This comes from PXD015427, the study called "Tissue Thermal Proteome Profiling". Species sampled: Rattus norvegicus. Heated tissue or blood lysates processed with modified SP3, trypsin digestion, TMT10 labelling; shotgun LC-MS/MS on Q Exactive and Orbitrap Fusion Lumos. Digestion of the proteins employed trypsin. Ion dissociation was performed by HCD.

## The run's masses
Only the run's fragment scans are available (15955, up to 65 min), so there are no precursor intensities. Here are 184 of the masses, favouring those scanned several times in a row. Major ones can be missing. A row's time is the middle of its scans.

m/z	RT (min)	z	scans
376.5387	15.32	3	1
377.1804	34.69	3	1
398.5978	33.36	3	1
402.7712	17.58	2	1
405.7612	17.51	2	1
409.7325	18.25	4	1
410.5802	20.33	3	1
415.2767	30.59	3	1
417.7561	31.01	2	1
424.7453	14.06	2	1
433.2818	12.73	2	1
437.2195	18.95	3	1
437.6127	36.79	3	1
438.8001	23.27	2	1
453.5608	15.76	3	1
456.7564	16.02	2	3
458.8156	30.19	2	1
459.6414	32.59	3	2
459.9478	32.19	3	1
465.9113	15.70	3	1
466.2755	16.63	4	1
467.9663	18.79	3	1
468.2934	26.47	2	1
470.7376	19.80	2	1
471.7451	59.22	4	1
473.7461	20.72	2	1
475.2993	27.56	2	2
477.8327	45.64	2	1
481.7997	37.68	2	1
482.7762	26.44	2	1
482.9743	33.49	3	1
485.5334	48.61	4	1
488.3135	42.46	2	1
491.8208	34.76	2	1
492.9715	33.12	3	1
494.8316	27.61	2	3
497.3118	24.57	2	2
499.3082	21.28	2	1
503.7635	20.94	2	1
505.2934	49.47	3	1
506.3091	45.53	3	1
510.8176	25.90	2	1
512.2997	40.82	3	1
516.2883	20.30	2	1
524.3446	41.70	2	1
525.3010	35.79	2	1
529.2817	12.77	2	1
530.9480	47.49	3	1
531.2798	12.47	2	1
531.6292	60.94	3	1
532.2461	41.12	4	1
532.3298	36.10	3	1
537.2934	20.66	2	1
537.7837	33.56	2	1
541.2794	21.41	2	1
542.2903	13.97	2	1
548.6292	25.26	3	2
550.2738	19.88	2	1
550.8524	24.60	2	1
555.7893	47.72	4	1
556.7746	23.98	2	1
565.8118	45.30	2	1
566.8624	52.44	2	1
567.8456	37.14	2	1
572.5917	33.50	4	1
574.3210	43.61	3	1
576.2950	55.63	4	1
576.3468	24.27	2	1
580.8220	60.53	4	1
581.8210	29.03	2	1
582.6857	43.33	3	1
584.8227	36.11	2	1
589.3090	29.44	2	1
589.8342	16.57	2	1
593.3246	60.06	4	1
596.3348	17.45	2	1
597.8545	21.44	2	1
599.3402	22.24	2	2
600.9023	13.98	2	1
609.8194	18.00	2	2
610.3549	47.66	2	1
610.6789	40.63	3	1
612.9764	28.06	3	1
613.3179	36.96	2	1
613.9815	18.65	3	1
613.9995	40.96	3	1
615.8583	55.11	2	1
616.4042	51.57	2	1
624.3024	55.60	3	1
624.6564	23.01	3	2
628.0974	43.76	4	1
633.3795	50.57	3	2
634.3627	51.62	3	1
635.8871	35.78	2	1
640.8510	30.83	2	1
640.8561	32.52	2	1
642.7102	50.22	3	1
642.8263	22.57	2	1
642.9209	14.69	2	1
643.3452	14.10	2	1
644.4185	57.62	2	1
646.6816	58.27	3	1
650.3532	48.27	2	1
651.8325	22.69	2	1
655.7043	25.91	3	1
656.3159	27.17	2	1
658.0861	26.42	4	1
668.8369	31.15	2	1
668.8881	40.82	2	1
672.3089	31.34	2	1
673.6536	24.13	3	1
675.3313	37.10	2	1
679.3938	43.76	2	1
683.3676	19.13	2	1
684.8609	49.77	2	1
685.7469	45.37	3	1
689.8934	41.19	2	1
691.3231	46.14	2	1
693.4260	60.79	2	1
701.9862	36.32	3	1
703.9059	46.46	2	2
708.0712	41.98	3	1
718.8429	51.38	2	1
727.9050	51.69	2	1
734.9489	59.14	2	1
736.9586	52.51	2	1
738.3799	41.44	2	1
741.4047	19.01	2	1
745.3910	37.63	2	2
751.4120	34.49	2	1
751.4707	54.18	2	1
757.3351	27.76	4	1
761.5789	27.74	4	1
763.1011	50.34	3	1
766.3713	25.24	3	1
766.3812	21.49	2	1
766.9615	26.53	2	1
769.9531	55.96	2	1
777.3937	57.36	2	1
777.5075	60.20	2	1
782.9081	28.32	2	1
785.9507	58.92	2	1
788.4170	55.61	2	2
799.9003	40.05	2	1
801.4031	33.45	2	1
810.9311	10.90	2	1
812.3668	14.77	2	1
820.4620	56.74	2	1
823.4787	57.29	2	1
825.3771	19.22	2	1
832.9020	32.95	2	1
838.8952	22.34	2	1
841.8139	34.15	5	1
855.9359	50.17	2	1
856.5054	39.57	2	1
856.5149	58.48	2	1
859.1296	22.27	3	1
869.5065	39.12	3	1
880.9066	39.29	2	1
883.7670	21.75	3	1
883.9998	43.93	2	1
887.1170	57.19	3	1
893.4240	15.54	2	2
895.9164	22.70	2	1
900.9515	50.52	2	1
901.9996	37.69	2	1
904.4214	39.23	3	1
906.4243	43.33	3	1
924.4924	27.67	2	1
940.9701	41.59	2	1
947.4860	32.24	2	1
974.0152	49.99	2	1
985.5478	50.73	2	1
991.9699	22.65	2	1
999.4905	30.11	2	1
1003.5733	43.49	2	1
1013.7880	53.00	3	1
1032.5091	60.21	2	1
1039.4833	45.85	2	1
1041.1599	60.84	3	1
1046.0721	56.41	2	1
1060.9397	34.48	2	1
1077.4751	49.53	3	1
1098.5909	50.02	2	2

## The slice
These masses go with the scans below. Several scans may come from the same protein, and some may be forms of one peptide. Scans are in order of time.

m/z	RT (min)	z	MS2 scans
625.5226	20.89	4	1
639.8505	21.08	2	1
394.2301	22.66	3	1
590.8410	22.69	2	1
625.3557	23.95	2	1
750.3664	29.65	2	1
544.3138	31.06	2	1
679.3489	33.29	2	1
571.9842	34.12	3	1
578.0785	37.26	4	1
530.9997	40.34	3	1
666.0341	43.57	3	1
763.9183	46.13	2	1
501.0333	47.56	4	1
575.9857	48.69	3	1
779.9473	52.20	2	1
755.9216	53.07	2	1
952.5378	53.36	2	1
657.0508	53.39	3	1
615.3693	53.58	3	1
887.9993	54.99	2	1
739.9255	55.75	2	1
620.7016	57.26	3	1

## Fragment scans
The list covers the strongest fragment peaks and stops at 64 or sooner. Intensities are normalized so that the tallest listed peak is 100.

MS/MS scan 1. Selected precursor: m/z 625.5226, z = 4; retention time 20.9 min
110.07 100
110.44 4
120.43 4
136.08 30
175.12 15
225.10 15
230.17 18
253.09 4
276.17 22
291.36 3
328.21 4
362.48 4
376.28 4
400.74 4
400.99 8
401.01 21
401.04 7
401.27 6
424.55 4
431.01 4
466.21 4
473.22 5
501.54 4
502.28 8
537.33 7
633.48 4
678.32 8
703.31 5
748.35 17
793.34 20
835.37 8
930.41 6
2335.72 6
What each peak is: {"175.12": "y1 +R", "276.17": "y2 +T", "678.32": "y5 +SWE", "793.34": "y6 +D", "930.41": "y7 +H", "502.28": "b3 +[+229.1629]-GSQ", "748.35": "b5 +MD", "835.37": "b6 +S", "225.10": "int. SH", "253.09": "int. HD", "110.07": "immonium H", "136.08": "immonium Y", "230.17": "cleaved tag"}
Likeliest peptide: [+229.1629]-GSQMDSHSSGSNYHDSWETR isolated at M+2
Confidence: good
From: Zinc finger CCCH type containing 13 (Zc3h13, E9PSN4)

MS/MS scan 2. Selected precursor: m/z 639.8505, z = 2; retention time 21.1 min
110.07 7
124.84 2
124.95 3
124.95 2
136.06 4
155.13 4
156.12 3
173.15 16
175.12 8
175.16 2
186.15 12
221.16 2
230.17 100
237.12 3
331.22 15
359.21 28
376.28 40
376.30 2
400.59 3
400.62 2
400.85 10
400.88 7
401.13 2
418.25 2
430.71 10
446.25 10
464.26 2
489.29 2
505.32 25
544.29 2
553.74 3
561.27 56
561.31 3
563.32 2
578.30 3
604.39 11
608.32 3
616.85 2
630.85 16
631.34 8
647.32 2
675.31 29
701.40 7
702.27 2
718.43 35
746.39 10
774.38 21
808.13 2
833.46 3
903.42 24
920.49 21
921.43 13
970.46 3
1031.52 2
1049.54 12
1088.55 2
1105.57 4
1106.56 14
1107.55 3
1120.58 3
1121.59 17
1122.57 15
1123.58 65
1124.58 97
What each peak is: {"376.28": "y1 +K[+229.1629]", "505.32": "y2 +E", "604.39": "y3 +V", "718.43": "y4 +N", "833.46": "y5 +D", "920.49": "y6 +S", "359.21": "b1 +[+229.1629]-E", "446.25": "b2 +S", "561.27": "b3 +D", "675.31": "b4 +N", "774.38": "b5 +V", "903.42": "b6 +E", "701.40": "y4-NH3", "331.22": "a1", "418.25": "a2", "647.32": "a4", "746.39": "a5", "630.85": "prec-H2O++", "631.34": "prec-NH3++", "230.17": "cleaved tag"}
Likeliest peptide: [+229.1629]-ESDNVEK[+229.1629]
Confidence: firm
From: Ras-related protein Rab-30 (Rab30, A6I665)

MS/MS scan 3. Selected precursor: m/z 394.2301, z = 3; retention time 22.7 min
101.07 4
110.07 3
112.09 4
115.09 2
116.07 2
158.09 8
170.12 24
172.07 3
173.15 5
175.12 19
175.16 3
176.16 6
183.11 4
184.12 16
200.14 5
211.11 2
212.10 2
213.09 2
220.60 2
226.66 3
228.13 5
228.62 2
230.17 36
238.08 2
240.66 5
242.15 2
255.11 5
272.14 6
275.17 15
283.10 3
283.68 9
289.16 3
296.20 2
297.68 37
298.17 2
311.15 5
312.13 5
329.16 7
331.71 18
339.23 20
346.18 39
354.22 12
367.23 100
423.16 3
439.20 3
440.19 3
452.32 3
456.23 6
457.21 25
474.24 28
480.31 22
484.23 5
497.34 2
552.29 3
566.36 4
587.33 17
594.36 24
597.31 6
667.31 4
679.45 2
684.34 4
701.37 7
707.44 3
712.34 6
What each peak is: {"175.12": "y1 +R", "289.16": "y2 +N", "346.18": "y3 +G", "474.24": "y4 +Q", "587.33": "y5 +L", "701.37": "y6 +N", "367.23": "b1 +[+229.1629]-H", "184.12": "b1++", "480.31": "b2 +L", "240.66": "b2++", "594.36": "b3 +N", "297.68": "b3++", "707.44": "b4 +L", "354.22": "b4++", "158.09": "y1-NH3", "272.14": "y2-NH3", "329.16": "y3-NH3", "456.23": "y4-H2O", "457.21": "y4-NH3", "684.34": "y6-NH3", "339.23": "a1", "452.32": "a2", "566.36": "a3", "679.45": "a4", "172.07": "int. GN", "200.14": "int. LN-CO", "228.13": "int. LN", "242.15": "int. LQ", "101.07": "immonium Q", "110.07": "immonium H", "112.09": "immonium R-NH3", "230.17": "cleaved tag"}
Likeliest peptide: [+229.1629]-HLNLQGNR
Confidence: firm
From: CD180 molecule (Cd180, A0ABK0LDN3)

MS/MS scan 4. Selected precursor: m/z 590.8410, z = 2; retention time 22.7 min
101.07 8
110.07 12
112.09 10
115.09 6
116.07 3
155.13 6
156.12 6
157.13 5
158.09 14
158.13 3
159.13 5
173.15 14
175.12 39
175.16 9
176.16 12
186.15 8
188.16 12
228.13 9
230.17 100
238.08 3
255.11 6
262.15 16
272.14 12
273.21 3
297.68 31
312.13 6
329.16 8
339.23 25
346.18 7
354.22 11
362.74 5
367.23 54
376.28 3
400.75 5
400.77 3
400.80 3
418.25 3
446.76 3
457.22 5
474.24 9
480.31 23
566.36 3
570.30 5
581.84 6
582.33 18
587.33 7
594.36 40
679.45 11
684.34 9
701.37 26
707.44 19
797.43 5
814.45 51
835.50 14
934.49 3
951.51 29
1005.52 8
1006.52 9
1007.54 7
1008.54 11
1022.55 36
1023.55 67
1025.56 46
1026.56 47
The same neutral mass as scan 3, in a different charge state and at about the same time. The peaks in common include that scan's b3, b4, b4++, y1, y3, y4, y5 and y6.
What each peak is: {"175.12": "y1 +R", "346.18": "y3 +GN", "474.24": "y4 +Q", "587.33": "y5 +L", "701.37": "y6 +N", "814.45": "y7 +L", "367.23": "b1 +[+229.1629]-H", "480.31": "b2 +L", "594.36": "b3 +N", "707.44": "b4 +L", "354.22": "b4++", "835.50": "b5 +Q", "418.25": "b5++", "446.76": "b6++ +G", "158.09": "y1-NH3", "272.14": "y2-NH3", "329.16": "y3-NH3", "457.22": "y4-NH3", "570.30": "y5-NH3", "684.34": "y6-NH3", "797.43": "y7-NH3", "339.23": "a1", "566.36": "a3", "679.45": "a4", "581.84": "prec-H2O++", "582.33": "prec-NH3++", "228.13": "int. LN", "101.07": "immonium Q", "110.07": "immonium H", "112.09": "immonium R-NH3", "230.17": "cleaved tag"}
Likeliest peptide: [+229.1629]-HLNLQGNR
Confidence: firm
From: CD180 molecule (Cd180, A0ABK0LDN3)

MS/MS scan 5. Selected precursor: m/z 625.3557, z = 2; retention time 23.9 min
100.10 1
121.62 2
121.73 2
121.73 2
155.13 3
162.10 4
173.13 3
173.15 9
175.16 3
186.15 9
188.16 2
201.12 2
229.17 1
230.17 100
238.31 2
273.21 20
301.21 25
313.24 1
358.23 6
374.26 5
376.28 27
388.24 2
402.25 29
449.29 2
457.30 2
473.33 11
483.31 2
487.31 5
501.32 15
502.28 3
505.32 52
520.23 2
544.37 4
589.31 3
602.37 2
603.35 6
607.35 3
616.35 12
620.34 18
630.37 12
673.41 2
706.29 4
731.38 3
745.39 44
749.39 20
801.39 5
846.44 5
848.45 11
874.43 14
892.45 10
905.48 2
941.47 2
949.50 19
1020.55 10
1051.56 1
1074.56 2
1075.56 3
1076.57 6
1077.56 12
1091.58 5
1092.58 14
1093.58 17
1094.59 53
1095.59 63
What each peak is: {"376.28": "y1 +K[+229.1629]", "505.32": "y2 +E", "620.34": "y3 +D", "749.39": "y4 +E", "848.45": "y5 +V", "949.50": "y6 +T", "301.21": "b1 +[+229.1629]-A", "402.25": "b2 +T", "501.32": "b3 +V", "630.37": "b4 +E", "745.39": "b5 +D", "874.43": "b6 +E", "487.31": "y2-H2O", "731.38": "y4-H2O", "483.31": "b3-H2O", "273.21": "a1", "374.26": "a2", "473.33": "a3", "602.37": "a4", "846.44": "a6", "616.35": "prec-H2O++", "173.13": "int. TV-CO", "201.12": "int. TV", "230.17": "cleaved tag"}
Likeliest peptide: [+229.1629]-ATVEDEK[+229.1629]
Confidence: firm
From: Heat shock cognate 71 kDa protein (Hspa8, P63018)

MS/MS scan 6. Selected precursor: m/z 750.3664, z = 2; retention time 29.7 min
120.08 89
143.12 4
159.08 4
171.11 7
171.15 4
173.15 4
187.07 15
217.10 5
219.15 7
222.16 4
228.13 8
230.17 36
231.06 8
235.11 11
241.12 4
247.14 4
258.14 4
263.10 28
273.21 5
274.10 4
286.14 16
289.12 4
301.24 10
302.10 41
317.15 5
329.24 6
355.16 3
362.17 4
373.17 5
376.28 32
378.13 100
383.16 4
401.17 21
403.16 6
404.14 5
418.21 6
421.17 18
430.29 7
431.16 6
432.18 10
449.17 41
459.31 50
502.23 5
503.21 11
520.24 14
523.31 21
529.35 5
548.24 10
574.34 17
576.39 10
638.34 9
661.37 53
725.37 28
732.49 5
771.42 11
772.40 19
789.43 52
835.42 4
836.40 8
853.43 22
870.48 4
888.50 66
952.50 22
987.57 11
What each peak is: {"376.28": "y1 +K[+229.1629]", "523.31": "y2 +M[+15.9949]", "638.34": "y3 +D", "725.37": "y4 +S", "853.43": "y5 +Q", "952.50": "y6 +V", "263.10": "b2 +FD", "378.13": "b3 +D", "449.17": "b4 +A", "548.24": "b5 +V", "459.31": "y2-CH4SO", "574.34": "y3-CH4SO", "661.37": "y4-CH4SO", "789.43": "y5-CH4SO", "835.42": "y5-H2O", "836.40": "y5-NH3", "418.21": "y5-H2O++", "888.50": "y6-CH4SO", "987.57": "y7-CH4SO", "431.16": "b4-H2O", "235.11": "a2", "421.17": "a4", "520.24": "a5", "143.12": "int. AV-CO", "159.08": "int. DA-CO", "171.11": "int. AV", "187.07": "int. DA", "228.13": "int. VQ", "231.06": "int. DD", "286.14": "int. DAV", "302.10": "int. DDA", "401.17": "int. DDAV", "120.08": "immonium F", "230.17": "cleaved tag"}
Likeliest peptide: FDDAVVQSDM[+15.9949]K[+229.1629]
Confidence: firm
From: Heat shock cognate 71 kDa protein (Hspa8, P63018)

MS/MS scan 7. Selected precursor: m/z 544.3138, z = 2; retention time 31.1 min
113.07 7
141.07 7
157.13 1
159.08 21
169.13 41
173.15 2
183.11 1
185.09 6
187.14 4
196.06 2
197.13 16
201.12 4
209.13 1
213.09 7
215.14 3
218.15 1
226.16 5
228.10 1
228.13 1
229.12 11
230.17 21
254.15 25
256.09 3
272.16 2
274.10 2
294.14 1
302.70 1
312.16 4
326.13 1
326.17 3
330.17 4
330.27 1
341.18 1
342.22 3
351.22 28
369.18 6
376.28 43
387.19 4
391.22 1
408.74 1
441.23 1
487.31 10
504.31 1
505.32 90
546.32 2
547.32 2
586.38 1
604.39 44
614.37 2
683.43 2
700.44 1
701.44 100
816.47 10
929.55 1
What each peak is: {"376.28": "y1 +K[+229.1629]", "505.32": "y2 +E", "604.39": "y3 +V", "701.44": "y4 +P", "351.22": "y4++", "816.47": "y5 +D", "408.74": "y5++", "929.55": "y6 +L", "159.08": "b2 +GT", "272.16": "b3 +L", "387.19": "b4 +D", "487.31": "y2-H2O", "586.38": "y3-H2O", "683.43": "y4-H2O", "342.22": "y4-H2O++", "141.07": "b2-H2O", "254.15": "b3-H2O", "369.18": "b4-H2O", "169.13": "int. PV-CO", "185.09": "int. DP-CO", "187.14": "int. TL-CO", "197.13": "int. PV", "201.12": "int. LD-CO", "213.09": "int. DP", "215.14": "int. TL", "229.12": "int. LD", "312.16": "int. DPV", "326.17": "int. LDP", "330.17": "int. TLD", "230.17": "cleaved tag"}
Likeliest peptide: GTLDPVEK[+229.1629]
Confidence: firm
From: Heat shock cognate 71 kDa protein (Hspa8, P63018)

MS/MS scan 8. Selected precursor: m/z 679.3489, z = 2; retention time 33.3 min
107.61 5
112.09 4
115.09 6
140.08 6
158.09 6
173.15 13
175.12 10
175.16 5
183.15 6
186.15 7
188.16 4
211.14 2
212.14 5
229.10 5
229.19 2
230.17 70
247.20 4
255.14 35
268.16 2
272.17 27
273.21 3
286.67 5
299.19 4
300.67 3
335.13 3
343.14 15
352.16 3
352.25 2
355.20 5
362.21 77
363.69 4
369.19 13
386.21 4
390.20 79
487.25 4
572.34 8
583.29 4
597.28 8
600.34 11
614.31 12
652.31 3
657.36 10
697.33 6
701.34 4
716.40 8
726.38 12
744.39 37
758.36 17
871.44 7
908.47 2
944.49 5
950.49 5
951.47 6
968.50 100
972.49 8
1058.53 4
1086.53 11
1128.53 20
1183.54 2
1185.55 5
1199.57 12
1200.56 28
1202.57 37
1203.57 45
What each peak is: {"175.12": "y1 +R", "272.17": "y2 +P", "386.21": "y3 +N", "614.31": "y5 +PM", "701.34": "y6 +S", "758.36": "y7 +G", "871.44": "y8 +L", "968.50": "y9 +P", "390.20": "b1 +[+229.1629]-C[+57.0215]", "487.25": "b2 +P", "600.34": "b3 +L", "657.36": "b4 +G", "744.39": "b5 +S", "972.49": "b7 +PM", "1086.53": "b8 +N", "158.09": "y1-NH3", "255.14": "y2-NH3", "369.19": "y3-NH3", "597.28": "y5-NH3", "950.49": "y9-H2O", "951.47": "y9-NH3", "726.38": "b5-H2O", "362.21": "a1", "572.34": "a3", "716.40": "a5", "944.49": "a7", "1058.53": "a8", "183.15": "int. PL-CO", "211.14": "int. PL", "229.10": "int. PM", "268.16": "int. PLG", "343.14": "int. PMN", "355.20": "int. PLGS", "583.29": "int. PLGSPM", "112.09": "immonium R-NH3", "230.17": "cleaved tag"}
Likeliest peptide: [+229.1629]-C[+57.0215]PLGSPMNPR
Confidence: firm
From: Endothelin-converting enzyme 1 (Ece1, P42893)

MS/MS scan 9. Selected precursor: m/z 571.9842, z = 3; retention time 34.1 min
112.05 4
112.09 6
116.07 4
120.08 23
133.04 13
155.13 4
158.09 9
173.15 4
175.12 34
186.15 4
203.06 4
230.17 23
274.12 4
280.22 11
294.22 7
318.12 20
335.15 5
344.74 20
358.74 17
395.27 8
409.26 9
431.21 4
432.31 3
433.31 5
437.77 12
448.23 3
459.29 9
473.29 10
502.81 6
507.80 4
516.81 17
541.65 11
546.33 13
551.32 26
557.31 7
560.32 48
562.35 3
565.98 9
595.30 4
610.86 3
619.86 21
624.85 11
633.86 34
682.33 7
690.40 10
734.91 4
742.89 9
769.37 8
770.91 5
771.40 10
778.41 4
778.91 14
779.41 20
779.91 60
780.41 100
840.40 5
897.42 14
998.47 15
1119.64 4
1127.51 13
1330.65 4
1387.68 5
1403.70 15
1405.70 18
What each peak is: {"175.12": "y1 +R", "335.15": "y2 +C[+57.0215]", "448.23": "y3 +L", "595.30": "y4 +F", "682.33": "y5 +S", "769.37": "y6 +S", "840.40": "y7 +A", "897.42": "y8 +G", "998.47": "y9 +T", "1127.51": "y10 +E", "294.22": "b1++ +[+229.1629]-K[+229.1629]", "358.74": "b2++ +E", "409.26": "b3++ +T", "437.77": "b4++ +G", "473.29": "b5++ +A", "516.81": "b6++ +S", "1119.64": "b7 +S", "560.32": "b7++", "633.86": "b8++ +F", "690.40": "b9++ +L", "158.09": "y1-NH3", "318.12": "y2-NH3", "431.21": "y3-NH3", "507.80": "b6-H2O++", "551.32": "b7-H2O++", "624.85": "b8-H2O++", "565.98": "prec-H2O+++", "274.12": "int. LC[+57.0215]", "112.09": "immonium R-NH3", "120.08": "immonium F", "133.04": "immonium C(cam)", "230.17": "cleaved tag"}
Likeliest peptide: [+229.1629]-K[+229.1629]ETGASSFLC[+57.0215]R
Confidence: firm
From: Tripeptidyl-peptidase 2 (Tpp2, Q64560)

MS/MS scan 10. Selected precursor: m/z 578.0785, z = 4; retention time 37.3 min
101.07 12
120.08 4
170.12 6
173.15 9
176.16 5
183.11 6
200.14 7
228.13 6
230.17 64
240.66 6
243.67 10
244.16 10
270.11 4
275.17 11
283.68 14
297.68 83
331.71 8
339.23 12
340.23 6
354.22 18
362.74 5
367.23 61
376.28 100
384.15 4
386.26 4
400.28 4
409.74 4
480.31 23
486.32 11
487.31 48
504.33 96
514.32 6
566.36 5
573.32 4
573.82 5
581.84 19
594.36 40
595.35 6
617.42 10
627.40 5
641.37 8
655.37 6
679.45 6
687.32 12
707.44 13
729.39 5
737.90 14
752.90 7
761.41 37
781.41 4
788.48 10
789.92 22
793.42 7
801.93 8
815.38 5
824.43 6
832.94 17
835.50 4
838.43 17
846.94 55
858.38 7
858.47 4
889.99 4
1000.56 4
Relative to scan 3, this peptide measures about 1128.62 Da heavier. Recurring here: that scan's b1, b2, b2++, b3, b3++, b4 and b4++.
What each peak is: {"376.28": "y1 +K[+229.1629]", "504.33": "y2 +Q", "617.42": "y3 +I", "788.48": "y5 +GN", "1000.56": "y7 +PN[+0.9840]", "737.90": "y11++", "801.93": "y12++ +Q", "858.47": "y13++ +L", "367.23": "b1 +[+229.1629]-H", "480.31": "b2 +L", "240.66": "b2++", "594.36": "b3 +N", "297.68": "b3++", "707.44": "b4 +L", "354.22": "b4++", "835.50": "b5 +Q", "581.84": "b8++ +GNR", "655.37": "b9++ +F", "761.41": "b11++ +PN[+0.9840]", "789.92": "b12++ +G", "846.94": "b13++ +N", "486.32": "y2-H2O", "487.31": "y2-NH3", "244.16": "y2-NH3++", "729.39": "y11-NH3++", "793.42": "y12-NH3++", "409.74": "b5-NH3++", "573.32": "b8-NH3++", "752.90": "b11-NH3++", "781.41": "b12-NH3++", "838.43": "b13-NH3++", "339.23": "a1", "566.36": "a3", "679.45": "a4", "573.82": "prec-NH3++++", "200.14": "int. LN-CO", "228.13": "int. LN", "270.11": "int. PN[+0.9840]G", "384.15": "int. PN[+0.9840]GN", "101.07": "immonium Q", "120.08": "immonium F", "230.17": "cleaved tag"}
Likeliest peptide: [+229.1629]-HLNLQGNRFPN[+0.9840]GNIQK[+229.1629]
Confidence: firm
From: CD180 molecule (Cd180, A0ABK0LDN3)

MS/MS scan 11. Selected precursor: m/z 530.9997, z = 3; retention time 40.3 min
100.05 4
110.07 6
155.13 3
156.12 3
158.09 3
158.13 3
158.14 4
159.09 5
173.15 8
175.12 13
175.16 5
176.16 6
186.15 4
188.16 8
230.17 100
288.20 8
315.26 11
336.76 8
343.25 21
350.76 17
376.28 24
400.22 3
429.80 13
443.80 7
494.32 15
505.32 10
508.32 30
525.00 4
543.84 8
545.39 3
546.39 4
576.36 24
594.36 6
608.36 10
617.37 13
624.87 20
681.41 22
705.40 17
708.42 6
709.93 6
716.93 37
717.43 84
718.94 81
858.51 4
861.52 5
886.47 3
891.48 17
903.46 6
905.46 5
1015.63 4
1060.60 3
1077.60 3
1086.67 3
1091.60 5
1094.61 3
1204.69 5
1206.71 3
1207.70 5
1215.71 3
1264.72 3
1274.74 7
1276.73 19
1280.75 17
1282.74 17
What each peak is: {"376.28": "y1 +K[+229.1629]", "505.32": "y2 +E", "576.36": "y3 +A", "705.40": "y4 +E", "891.48": "y5 +W", "624.87": "y6++ +K[+229.1629]", "343.25": "b1 +[+229.1629]-L", "350.76": "b2++ +K[+229.1629]", "443.80": "b3++ +W", "1015.63": "b4 +E", "508.32": "b4++", "1086.67": "b5 +A", "543.84": "b5++", "1215.71": "b6 +E", "608.36": "b6++", "315.26": "a1", "525.00": "prec-H2O+++", "159.09": "immonium W", "230.17": "cleaved tag"}
Likeliest peptide: [+229.1629]-LK[+229.1629]WEAEK[+229.1629]
Confidence: firm
From: Zinc-alpha-2-glycoprotein (Azgp1, Q63678)

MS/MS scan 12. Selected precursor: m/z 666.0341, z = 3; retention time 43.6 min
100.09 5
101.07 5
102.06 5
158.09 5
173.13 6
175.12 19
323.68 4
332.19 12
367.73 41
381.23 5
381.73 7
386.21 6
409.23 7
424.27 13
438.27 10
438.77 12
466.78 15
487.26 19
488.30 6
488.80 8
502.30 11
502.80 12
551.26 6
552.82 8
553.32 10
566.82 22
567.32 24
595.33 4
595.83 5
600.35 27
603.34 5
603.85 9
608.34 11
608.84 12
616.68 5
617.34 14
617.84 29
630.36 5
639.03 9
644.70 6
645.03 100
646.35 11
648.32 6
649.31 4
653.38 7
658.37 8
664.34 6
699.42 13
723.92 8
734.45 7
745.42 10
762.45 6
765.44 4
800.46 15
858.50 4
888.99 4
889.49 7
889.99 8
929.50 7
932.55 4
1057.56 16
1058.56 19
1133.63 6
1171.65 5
What each peak is: {"175.12": "y1 +R", "551.26": "y4 +TQM[+15.9949]", "664.34": "y5 +L", "332.19": "b3++ +[+229.1629]-RYN", "762.45": "b4 +V", "381.73": "b4++", "438.27": "b5++ +L", "932.55": "b6 +G", "466.78": "b6++", "502.30": "b7++ +A", "566.82": "b8++ +E", "617.34": "b9++ +T", "158.09": "y1-NH3", "386.21": "y3-CH4SO", "487.26": "y4-CH4SO", "600.35": "y5-CH4SO", "699.42": "y6-CH4SO", "800.46": "y7-CH4SO", "929.50": "y8-CH4SO", "1057.56": "y10-CH4SO", "646.35": "b3-NH3", "323.68": "b3-NH3++", "745.42": "b4-NH3", "858.50": "b5-NH3", "608.34": "b9-H2O++", "734.45": "a4", "644.70": "prec-CH4SO+++", "101.07": "immonium Q", "102.06": "immonium E", "502.80": "b7++ isotope", "567.32": "b8++ isotope", "608.84": "b9-H2O++ isotope", "1058.56": "y10-CH4SO isotope"}
Likeliest peptide: [+229.1629]-RYNVLGAETVLTQM[+15.9949]R
Confidence: firm
From: Heterogeneous nuclear ribonucleoprotein U-like protein 2 (Hnrnpul2, A6HZV0)

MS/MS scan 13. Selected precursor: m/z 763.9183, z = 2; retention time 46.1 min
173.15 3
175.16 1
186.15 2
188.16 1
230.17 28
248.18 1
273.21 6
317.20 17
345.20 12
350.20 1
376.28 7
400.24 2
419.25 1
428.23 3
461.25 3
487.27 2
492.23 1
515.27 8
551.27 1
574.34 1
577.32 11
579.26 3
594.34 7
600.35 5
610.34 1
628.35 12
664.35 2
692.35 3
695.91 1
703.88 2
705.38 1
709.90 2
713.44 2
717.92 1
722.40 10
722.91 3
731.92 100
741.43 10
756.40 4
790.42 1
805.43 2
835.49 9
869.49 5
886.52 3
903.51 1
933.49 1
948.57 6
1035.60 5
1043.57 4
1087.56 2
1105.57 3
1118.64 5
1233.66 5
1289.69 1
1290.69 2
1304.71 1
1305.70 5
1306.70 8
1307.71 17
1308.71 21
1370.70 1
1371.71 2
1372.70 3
What each peak is: {"376.28": "y1 +K[+229.1629]", "594.34": "y2 +W[+31.9898]", "722.40": "y3 +Q", "835.49": "y4 +I", "948.57": "y5 +I", "1035.60": "y6 +S", "345.20": "b1 +[+229.1629]-D", "492.23": "b2 +M[+15.9949]", "579.26": "b3 +S", "692.35": "b4 +I", "805.43": "b5 +I", "933.49": "b6 +Q", "577.32": "y2-NH3", "705.38": "y3-NH3", "1118.64": "y7-CH4SO", "428.23": "b2-CH4SO", "515.27": "b3-CH4SO", "628.35": "b4-CH4SO", "741.43": "b5-CH4SO", "869.49": "b6-CH4SO", "1087.56": "b7-CH4SO", "317.20": "a1", "551.27": "a3", "664.35": "a4", "731.92": "prec-CH4SO++", "230.17": "cleaved tag"}
Likeliest peptide: [+229.1629]-DM[+15.9949]SIIQW[+31.9898]K[+229.1629]
Confidence: good
From: Echinoderm microtubule-associated protein-like 4 (Eml4, A0A0G2K2Z0)

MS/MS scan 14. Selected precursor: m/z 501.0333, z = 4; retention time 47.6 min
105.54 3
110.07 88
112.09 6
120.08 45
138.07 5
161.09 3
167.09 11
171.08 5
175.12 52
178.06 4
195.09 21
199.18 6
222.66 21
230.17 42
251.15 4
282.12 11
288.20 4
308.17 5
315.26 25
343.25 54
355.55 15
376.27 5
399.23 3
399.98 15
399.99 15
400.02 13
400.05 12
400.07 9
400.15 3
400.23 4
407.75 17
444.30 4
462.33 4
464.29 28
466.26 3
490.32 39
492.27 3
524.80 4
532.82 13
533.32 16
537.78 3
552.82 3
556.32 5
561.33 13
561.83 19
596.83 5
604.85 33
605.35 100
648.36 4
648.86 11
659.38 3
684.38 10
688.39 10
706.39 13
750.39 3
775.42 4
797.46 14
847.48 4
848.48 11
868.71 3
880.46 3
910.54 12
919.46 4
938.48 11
What each peak is: {"175.12": "y1 +R", "444.30": "y3 +LR", "222.66": "y3++", "407.75": "y6++ +IQE", "464.29": "y7++ +L", "532.82": "y8++ +H", "355.55": "y8+++", "561.33": "y9++ +G", "604.85": "y10++ +S", "648.36": "y11++ +S", "466.26": "y12+++ +T", "343.25": "b1 +[+229.1629]-I", "490.32": "b2 +F", "605.35": "b3 +D", "706.39": "b4 +T", "880.46": "b6 +SS", "537.78": "b8++ +GH", "556.32": "y4-NH3", "684.38": "y5-NH3", "797.46": "y6-NH3", "399.23": "y6-NH3++", "910.54": "y7-NH3", "552.82": "y9-NH3++", "688.39": "b4-H2O", "775.42": "b5-H2O", "919.46": "b7-H2O", "315.26": "a1", "462.33": "a2", "167.09": "int. GH-CO", "195.09": "int. GH", "251.15": "int. HL", "282.12": "int. SGH", "308.17": "int. GHL", "110.07": "immonium H", "112.09": "immonium R-NH3", "120.08": "immonium F", "230.17": "cleaved tag", "533.32": "y8++ isotope"}
Likeliest peptide: [+229.1629]-IFDTSSGHLIQELRR
Confidence: firm
From: WD repeat domain phosphoinositide-interacting protein 3 (Wdr45b, Q2MCP5)

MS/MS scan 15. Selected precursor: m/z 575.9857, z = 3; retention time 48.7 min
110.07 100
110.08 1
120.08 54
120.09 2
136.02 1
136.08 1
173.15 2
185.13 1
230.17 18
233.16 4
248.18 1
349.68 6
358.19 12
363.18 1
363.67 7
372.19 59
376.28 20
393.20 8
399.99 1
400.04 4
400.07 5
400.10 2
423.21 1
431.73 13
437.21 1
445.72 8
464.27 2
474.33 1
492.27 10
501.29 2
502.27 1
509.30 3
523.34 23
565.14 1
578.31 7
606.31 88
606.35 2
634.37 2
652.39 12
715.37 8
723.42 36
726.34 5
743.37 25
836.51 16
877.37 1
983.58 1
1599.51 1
What each peak is: {"376.28": "y1 +K[+229.1629]", "523.34": "y2 +F", "652.39": "y3 +E", "723.42": "y4 +A", "836.51": "y5 +I", "983.58": "y6 +F", "393.20": "b1 +[+229.1629]-M[+31.9898]", "492.27": "b2 +V", "606.31": "b3 +N", "743.37": "b4 +H", "372.19": "b4++", "445.72": "b5++ +F", "502.27": "b6++ +I", "634.37": "y3-H2O", "726.34": "b4-NH3", "363.18": "b4-H2O++", "363.67": "b4-NH3++", "437.21": "b5-NH3++", "464.27": "a2", "578.31": "a3", "715.37": "a4", "185.13": "int. IA", "110.07": "immonium H", "120.08": "immonium F", "230.17": "cleaved tag"}
Likeliest peptide: [+229.1629]-M[+31.9898]VNHFIAEFK[+229.1629]
Confidence: good
From: Heat shock cognate 71 kDa protein (Hspa8, P63018)

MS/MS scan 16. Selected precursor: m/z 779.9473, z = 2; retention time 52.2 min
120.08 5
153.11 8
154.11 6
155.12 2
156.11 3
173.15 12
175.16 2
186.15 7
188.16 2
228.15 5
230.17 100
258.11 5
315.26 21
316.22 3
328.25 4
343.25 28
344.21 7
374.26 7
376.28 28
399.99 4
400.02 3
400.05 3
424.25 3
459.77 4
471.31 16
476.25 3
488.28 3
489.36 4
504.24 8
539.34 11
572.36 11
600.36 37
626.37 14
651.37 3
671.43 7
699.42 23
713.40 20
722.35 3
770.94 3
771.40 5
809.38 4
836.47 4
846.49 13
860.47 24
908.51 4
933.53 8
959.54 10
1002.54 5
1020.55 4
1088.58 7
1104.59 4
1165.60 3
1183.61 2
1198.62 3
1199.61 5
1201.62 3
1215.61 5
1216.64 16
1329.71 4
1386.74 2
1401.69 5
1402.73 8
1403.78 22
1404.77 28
What each peak is: {"376.28": "y1 +K[+229.1629]", "539.34": "y2 +Y", "626.37": "y3 +S", "713.40": "y4 +S", "860.47": "y5 +F", "959.54": "y6 +V", "1088.58": "y7 +E", "1216.64": "y8 +Q", "343.25": "b1 +[+229.1629]-I", "471.31": "b2 +Q", "600.36": "b3 +E", "699.42": "b4 +V", "846.49": "b5 +F", "933.53": "b6 +S", "1020.55": "b7 +S", "1183.61": "b8 +Y", "1199.61": "y8-NH3", "1002.54": "b7-H2O", "1165.60": "b8-H2O", "315.26": "a1", "572.36": "a3", "671.43": "a4", "770.94": "prec-H2O++", "258.11": "int. QE", "504.24": "int. QEVF", "120.08": "immonium F", "230.17": "cleaved tag"}
Likeliest peptide: [+229.1629]-IQEVFSSYK[+229.1629]
Confidence: firm
From: Protein farnesyltransferase subunit beta (Fntb, Q02293)

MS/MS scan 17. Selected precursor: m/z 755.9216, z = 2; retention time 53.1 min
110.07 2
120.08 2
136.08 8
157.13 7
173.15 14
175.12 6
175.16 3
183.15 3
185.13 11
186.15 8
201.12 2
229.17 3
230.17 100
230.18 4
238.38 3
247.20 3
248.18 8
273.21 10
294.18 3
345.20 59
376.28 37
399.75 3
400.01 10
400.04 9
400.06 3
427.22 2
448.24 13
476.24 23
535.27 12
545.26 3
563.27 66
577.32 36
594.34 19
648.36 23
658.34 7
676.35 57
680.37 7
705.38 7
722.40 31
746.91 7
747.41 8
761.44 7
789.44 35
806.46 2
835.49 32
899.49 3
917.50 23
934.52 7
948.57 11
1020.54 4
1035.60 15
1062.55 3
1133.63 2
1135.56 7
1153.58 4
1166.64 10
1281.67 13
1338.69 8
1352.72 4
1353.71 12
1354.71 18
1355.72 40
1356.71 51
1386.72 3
Compared with scan 13, the neutral mass is about 15.99 Da lighter. Recurring here: scan 13's b1, y1, y2, y3, y4, y5 and y6. Shifted by that mass: that scan's b2 to 476.24, b3 to 563.27, b4 to 676.35, b5 to 789.44, b6 to 917.50.
What each peak is: {"376.28": "y1 +K[+229.1629]", "594.34": "y2 +W[+31.9898]", "722.40": "y3 +Q", "835.49": "y4 +I", "948.57": "y5 +I", "1035.60": "y6 +S", "1166.64": "y7 +M", "345.20": "b1 +[+229.1629]-D", "476.24": "b2 +M", "563.27": "b3 +S", "676.35": "b4 +I", "789.44": "b5 +I", "917.50": "b6 +Q", "1135.56": "b7 +W[+31.9898]", "577.32": "y2-NH3", "705.38": "y3-NH3", "545.26": "b3-H2O", "658.34": "b4-H2O", "899.49": "b6-H2O", "448.24": "a2", "535.27": "a3", "648.36": "a4", "761.44": "a5", "746.91": "prec-H2O++", "747.41": "prec-NH3++", "201.12": "int. SI", "230.17": "cleaved tag"}
Likeliest peptide: [+229.1629]-DMSIIQW[+31.9898]K[+229.1629]
Confidence: good
From: Echinoderm microtubule-associated protein-like 4 (Eml4, A0A0G2K2Z0)

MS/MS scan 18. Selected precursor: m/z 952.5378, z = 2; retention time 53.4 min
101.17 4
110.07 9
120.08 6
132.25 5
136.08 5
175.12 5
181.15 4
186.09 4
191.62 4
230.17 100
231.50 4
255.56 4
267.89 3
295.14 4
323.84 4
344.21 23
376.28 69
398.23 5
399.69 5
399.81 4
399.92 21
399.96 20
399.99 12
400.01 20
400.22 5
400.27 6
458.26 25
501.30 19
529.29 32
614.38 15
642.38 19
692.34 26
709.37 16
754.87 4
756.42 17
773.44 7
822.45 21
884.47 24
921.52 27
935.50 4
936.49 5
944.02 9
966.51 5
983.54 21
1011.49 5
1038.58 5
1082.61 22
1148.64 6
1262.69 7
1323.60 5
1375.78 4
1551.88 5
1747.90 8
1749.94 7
What each peak is: {"376.28": "y1 +K[+229.1629]", "709.37": "y3 +W[+31.9898]D", "822.45": "y4 +L", "921.52": "y5 +V", "1148.64": "y7 +QV", "1262.69": "y8 +N", "1375.78": "y9 +L", "344.21": "b1 +[+229.1629]-N", "458.26": "b2 +N", "529.29": "b3 +A", "642.38": "b4 +L", "756.42": "b5 +N", "884.47": "b6 +Q", "983.54": "b7 +V", "1082.61": "b8 +V", "692.34": "y3-NH3", "966.51": "b7-NH3", "501.30": "a3", "614.38": "a4", "944.02": "prec-NH3++", "186.09": "int. NA", "230.17": "cleaved tag"}
Likeliest peptide: [+229.1629]-NNALNQVVLW[+31.9898]DK[+229.1629]
Confidence: good
From: Signal peptidase complex subunit 3 (rCG_59085, A6JPH3)

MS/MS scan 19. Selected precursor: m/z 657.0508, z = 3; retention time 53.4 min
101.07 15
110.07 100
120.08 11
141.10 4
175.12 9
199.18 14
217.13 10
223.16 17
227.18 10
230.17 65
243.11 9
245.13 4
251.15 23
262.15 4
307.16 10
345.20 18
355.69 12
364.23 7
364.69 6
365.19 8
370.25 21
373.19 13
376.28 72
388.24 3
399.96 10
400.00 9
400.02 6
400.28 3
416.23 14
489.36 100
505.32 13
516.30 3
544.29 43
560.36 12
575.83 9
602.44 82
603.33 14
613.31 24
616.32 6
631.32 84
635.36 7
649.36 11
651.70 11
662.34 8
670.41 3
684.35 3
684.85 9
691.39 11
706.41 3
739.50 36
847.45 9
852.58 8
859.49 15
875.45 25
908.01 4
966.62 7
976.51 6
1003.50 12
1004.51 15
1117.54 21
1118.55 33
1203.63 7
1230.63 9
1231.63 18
What each peak is: {"376.28": "y1 +K[+229.1629]", "489.36": "y2 +L", "602.44": "y3 +L", "739.50": "y4 +H", "370.25": "y4++", "852.58": "y5 +L", "966.62": "y6 +N", "345.20": "b1 +[+229.1629]-D", "416.23": "b2 +A", "544.29": "b3 +Q", "631.32": "b4 +S", "875.45": "b6 +PF", "1003.50": "b7 +Q", "1117.54": "b8 +N", "1230.63": "b9 +L", "684.35": "b10++ +H", "613.31": "b4-H2O", "388.24": "a2", "516.30": "a3", "603.33": "a4", "847.45": "a6", "199.18": "int. LL-CO", "217.13": "int. PF-CO", "223.16": "int. LH-CO", "227.18": "int. LL", "243.11": "int. QN", "245.13": "int. PF", "251.15": "int. LH", "364.23": "int. LHL", "365.19": "int. NLH", "373.19": "int. PFQ", "101.07": "immonium Q", "110.07": "immonium H", "120.08": "immonium F", "230.17": "cleaved tag", "1004.51": "b7 isotope"}
Likeliest peptide: [+229.1629]-DAQSPFQNLHLLK[+229.1629]
Confidence: firm
From: CD180 molecule (Cd180, A0ABK0LDN3)

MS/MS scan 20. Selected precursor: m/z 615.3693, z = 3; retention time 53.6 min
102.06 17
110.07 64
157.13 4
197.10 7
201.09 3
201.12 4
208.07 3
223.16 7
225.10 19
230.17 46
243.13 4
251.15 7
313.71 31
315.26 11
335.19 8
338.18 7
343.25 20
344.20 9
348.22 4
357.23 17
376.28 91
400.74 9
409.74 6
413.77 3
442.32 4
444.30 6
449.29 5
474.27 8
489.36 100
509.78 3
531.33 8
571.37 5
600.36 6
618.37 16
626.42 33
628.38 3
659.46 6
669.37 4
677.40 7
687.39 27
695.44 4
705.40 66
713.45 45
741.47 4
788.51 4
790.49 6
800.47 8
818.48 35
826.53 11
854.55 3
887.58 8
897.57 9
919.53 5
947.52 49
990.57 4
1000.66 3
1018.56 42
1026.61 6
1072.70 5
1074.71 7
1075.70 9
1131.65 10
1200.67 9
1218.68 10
What each peak is: {"376.28": "y1 +K[+229.1629]", "489.36": "y2 +L", "626.42": "y3 +H", "313.71": "y3++", "713.45": "y4 +S", "357.23": "y4++", "826.53": "y5 +L", "413.77": "y5++", "897.57": "y6 +A", "449.29": "y6++", "1026.61": "y7 +E", "343.25": "b1 +[+229.1629]-L", "444.30": "b2 +T", "531.33": "b3 +S", "618.37": "b4 +S", "705.40": "b5 +S", "818.48": "b6 +I", "947.52": "b7 +E", "1018.56": "b8 +A", "1131.65": "b9 +L", "1218.68": "b10 +S", "695.44": "y4-H2O", "348.22": "y4-H2O++", "600.36": "b4-H2O", "687.39": "b5-H2O", "800.47": "b6-H2O", "1200.67": "b10-H2O", "669.37": "b11-H2O++", "315.26": "a1", "677.40": "a5", "790.49": "a6", "919.53": "a7", "990.57": "a8", "197.10": "int. SH-CO", "201.09": "int. EA", "201.12": "int. SI", "223.16": "int. HL-CO", "225.10": "int. SH", "243.13": "int. IE", "251.15": "int. HL", "338.18": "int. LSH", "102.06": "immonium E", "110.07": "immonium H", "230.17": "cleaved tag"}
Likeliest peptide: [+229.1629]-LTSSSIEALSHLK[+229.1629]
Confidence: firm
From: CD180 molecule (Cd180, A0ABK0LDN3)

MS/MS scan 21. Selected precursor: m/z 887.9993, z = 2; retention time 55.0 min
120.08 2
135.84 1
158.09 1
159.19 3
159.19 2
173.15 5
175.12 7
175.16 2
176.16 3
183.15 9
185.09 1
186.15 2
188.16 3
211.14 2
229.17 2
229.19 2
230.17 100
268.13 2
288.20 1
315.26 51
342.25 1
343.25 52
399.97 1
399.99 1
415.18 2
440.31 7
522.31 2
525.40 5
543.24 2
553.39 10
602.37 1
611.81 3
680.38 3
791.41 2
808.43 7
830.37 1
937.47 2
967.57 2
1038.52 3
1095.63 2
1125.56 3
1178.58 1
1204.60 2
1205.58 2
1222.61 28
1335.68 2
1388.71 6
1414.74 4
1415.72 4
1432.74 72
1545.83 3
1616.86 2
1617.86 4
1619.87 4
What each peak is: {"175.12": "y1 +R", "288.20": "y2 +L", "522.31": "y4 +FS", "680.38": "y6 +GT", "808.43": "y7 +Q", "937.47": "y8 +E", "1038.52": "y9 +T", "1125.56": "y10 +S", "1222.61": "y11 +P", "611.81": "y11++", "1335.68": "y12 +I", "1432.74": "y13 +P", "343.25": "b1 +[+229.1629]-I", "440.31": "b2 +P", "553.39": "b3 +I", "967.57": "b7", "1095.63": "b8 +Q", "158.09": "y1-NH3", "791.41": "y7-NH3", "1204.60": "y11-H2O", "1205.58": "y11-NH3", "1414.74": "y13-H2O", "1415.72": "y13-NH3", "315.26": "a1", "525.40": "a3", "183.15": "int. PI-CO", "185.09": "int. PS", "211.14": "int. PI", "415.18": "int. PSTE", "543.24": "int. PSTEQ", "120.08": "immonium F", "230.17": "cleaved tag"}
Likeliest peptide: [+229.1629]-IPIPSTEQGTFSLR
Confidence: firm
From: Natural resistance-associated macrophage protein 1 (Slc11a1, A6JVU4)

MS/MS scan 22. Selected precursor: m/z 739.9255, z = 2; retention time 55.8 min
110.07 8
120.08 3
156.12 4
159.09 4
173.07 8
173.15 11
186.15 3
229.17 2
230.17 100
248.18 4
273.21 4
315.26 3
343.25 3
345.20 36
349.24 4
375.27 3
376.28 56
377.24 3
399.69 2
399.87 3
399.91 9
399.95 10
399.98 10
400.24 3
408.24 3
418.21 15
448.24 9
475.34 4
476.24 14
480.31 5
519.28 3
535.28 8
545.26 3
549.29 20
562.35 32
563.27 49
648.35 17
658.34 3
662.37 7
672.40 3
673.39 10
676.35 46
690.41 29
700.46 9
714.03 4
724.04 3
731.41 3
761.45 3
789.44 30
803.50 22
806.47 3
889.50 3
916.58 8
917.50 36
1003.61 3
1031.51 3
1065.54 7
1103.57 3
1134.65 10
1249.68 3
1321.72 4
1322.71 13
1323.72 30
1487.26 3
Compared with scan 17, this peptide measures about 31.99 Da lighter. The peaks in common include that scan's b1, b2, b3, b4, b5, b6 and y1. Moved by the same mass: that scan's b7 to 1103.57, y2 to 562.35, y3 to 690.41, y4 to 803.50, y5 to 916.58.
What each peak is: {"376.28": "y1 +K[+229.1629]", "562.35": "y2 +W", "690.41": "y3 +Q", "803.50": "y4 +I", "916.58": "y5 +I", "1003.61": "y6 +S", "1134.65": "y7 +M", "345.20": "b1 +[+229.1629]-D", "476.24": "b2 +M", "563.27": "b3 +S", "676.35": "b4 +I", "789.44": "b5 +I", "917.50": "b6 +Q", "1103.57": "b7 +W", "672.40": "y3-H2O", "673.39": "y3-NH3", "545.26": "b3-H2O", "658.34": "b4-H2O", "448.24": "a2", "535.28": "a3", "648.35": "a4", "761.45": "a5", "889.50": "a6", "731.41": "prec-NH3++", "159.09": "immonium W", "230.17": "cleaved tag"}
Likeliest peptide: [+229.1629]-DMSIIQWK[+229.1629]
Confidence: firm
From: Echinoderm microtubule-associated protein-like 4 (Eml4, A0A0G2K2Z0)

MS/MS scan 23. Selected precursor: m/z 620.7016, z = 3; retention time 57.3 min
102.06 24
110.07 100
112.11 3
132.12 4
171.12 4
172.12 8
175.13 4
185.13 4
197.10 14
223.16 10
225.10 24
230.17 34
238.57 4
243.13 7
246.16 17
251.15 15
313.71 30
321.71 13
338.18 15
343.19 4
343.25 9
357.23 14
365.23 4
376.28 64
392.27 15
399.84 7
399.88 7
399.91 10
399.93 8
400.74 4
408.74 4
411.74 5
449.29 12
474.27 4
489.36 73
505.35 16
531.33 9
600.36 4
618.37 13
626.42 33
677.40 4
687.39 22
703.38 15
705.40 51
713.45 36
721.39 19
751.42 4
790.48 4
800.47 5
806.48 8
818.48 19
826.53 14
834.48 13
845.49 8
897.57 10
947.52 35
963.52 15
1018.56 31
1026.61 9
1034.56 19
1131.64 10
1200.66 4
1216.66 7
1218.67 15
What each peak is: none made
Likeliest peptide: no reliable match

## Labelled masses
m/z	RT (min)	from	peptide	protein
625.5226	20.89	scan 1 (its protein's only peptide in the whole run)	[+229.1629]-GSQMDSHSSGSNYHDSWETR isolated at M+2	Zc3h13 (rests on one peptide)
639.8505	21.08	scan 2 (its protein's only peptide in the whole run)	[+229.1629]-ESDNVEK[+229.1629]	Rab30 (rests on one peptide)
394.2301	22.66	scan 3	[+229.1629]-HLNLQGNR	Cd180
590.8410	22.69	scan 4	[+229.1629]-HLNLQGNR	Cd180
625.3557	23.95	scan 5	[+229.1629]-ATVEDEK[+229.1629]	Hspa8
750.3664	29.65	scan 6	FDDAVVQSDM[+15.9949]K[+229.1629]	Hspa8
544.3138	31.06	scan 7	GTLDPVEK[+229.1629]	Hspa8
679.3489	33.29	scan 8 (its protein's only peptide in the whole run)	[+229.1629]-C[+57.0215]PLGSPMNPR	Ece1 (rests on one peptide)
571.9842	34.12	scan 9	[+229.1629]-K[+229.1629]ETGASSFLC[+57.0215]R	Tpp2
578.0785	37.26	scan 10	[+229.1629]-HLNLQGNRFPN[+0.9840]GNIQK[+229.1629]	Cd180
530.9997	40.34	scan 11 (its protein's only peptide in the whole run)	[+229.1629]-LK[+229.1629]WEAEK[+229.1629]	Azgp1 (rests on one peptide)
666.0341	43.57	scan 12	[+229.1629]-RYNVLGAETVLTQM[+15.9949]R	Hnrnpul2
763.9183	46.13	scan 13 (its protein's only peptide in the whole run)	[+229.1629]-DM[+15.9949]SIIQW[+31.9898]K[+229.1629]	Eml4 (rests on one peptide)
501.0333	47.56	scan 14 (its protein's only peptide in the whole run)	[+229.1629]-IFDTSSGHLIQELRR	Wdr45b (rests on one peptide)
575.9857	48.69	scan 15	[+229.1629]-M[+31.9898]VNHFIAEFK[+229.1629]	Hspa8
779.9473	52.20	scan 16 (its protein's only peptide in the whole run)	[+229.1629]-IQEVFSSYK[+229.1629]	Fntb (rests on one peptide)
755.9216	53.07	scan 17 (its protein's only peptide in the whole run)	[+229.1629]-DMSIIQW[+31.9898]K[+229.1629]	Eml4 (rests on one peptide)
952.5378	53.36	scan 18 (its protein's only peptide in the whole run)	[+229.1629]-NNALNQVVLW[+31.9898]DK[+229.1629]	Signal peptidase complex subunit 3 (A6JPH3) (rests on one peptide)
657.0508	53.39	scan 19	[+229.1629]-DAQSPFQNLHLLK[+229.1629]	Cd180
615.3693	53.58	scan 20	[+229.1629]-LTSSSIEALSHLK[+229.1629]	Cd180
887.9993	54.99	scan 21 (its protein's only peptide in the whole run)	[+229.1629]-IPIPSTEQGTFSLR	Slc11a1 (rests on one peptide)
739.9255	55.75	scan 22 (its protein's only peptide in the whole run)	[+229.1629]-DMSIIQWK[+229.1629]	Eml4 (rests on one peptide)
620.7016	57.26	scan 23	unassigned	-

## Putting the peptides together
- Scans 3, 4, 10, 19 and 20: 4 peptides of CD180 molecule (Cd180, A0ABK0LDN3). These scans cover residues 437-449, 474-489 and 533-545 of its 662 residues.
- Scans 5, 6, 7 and 15: 4 peptides of Heat shock cognate 71 kDa protein (Hspa8, P63018). These scans cover residues 78-88, 237-246, 312-319 and 551-557 of its 646 residues.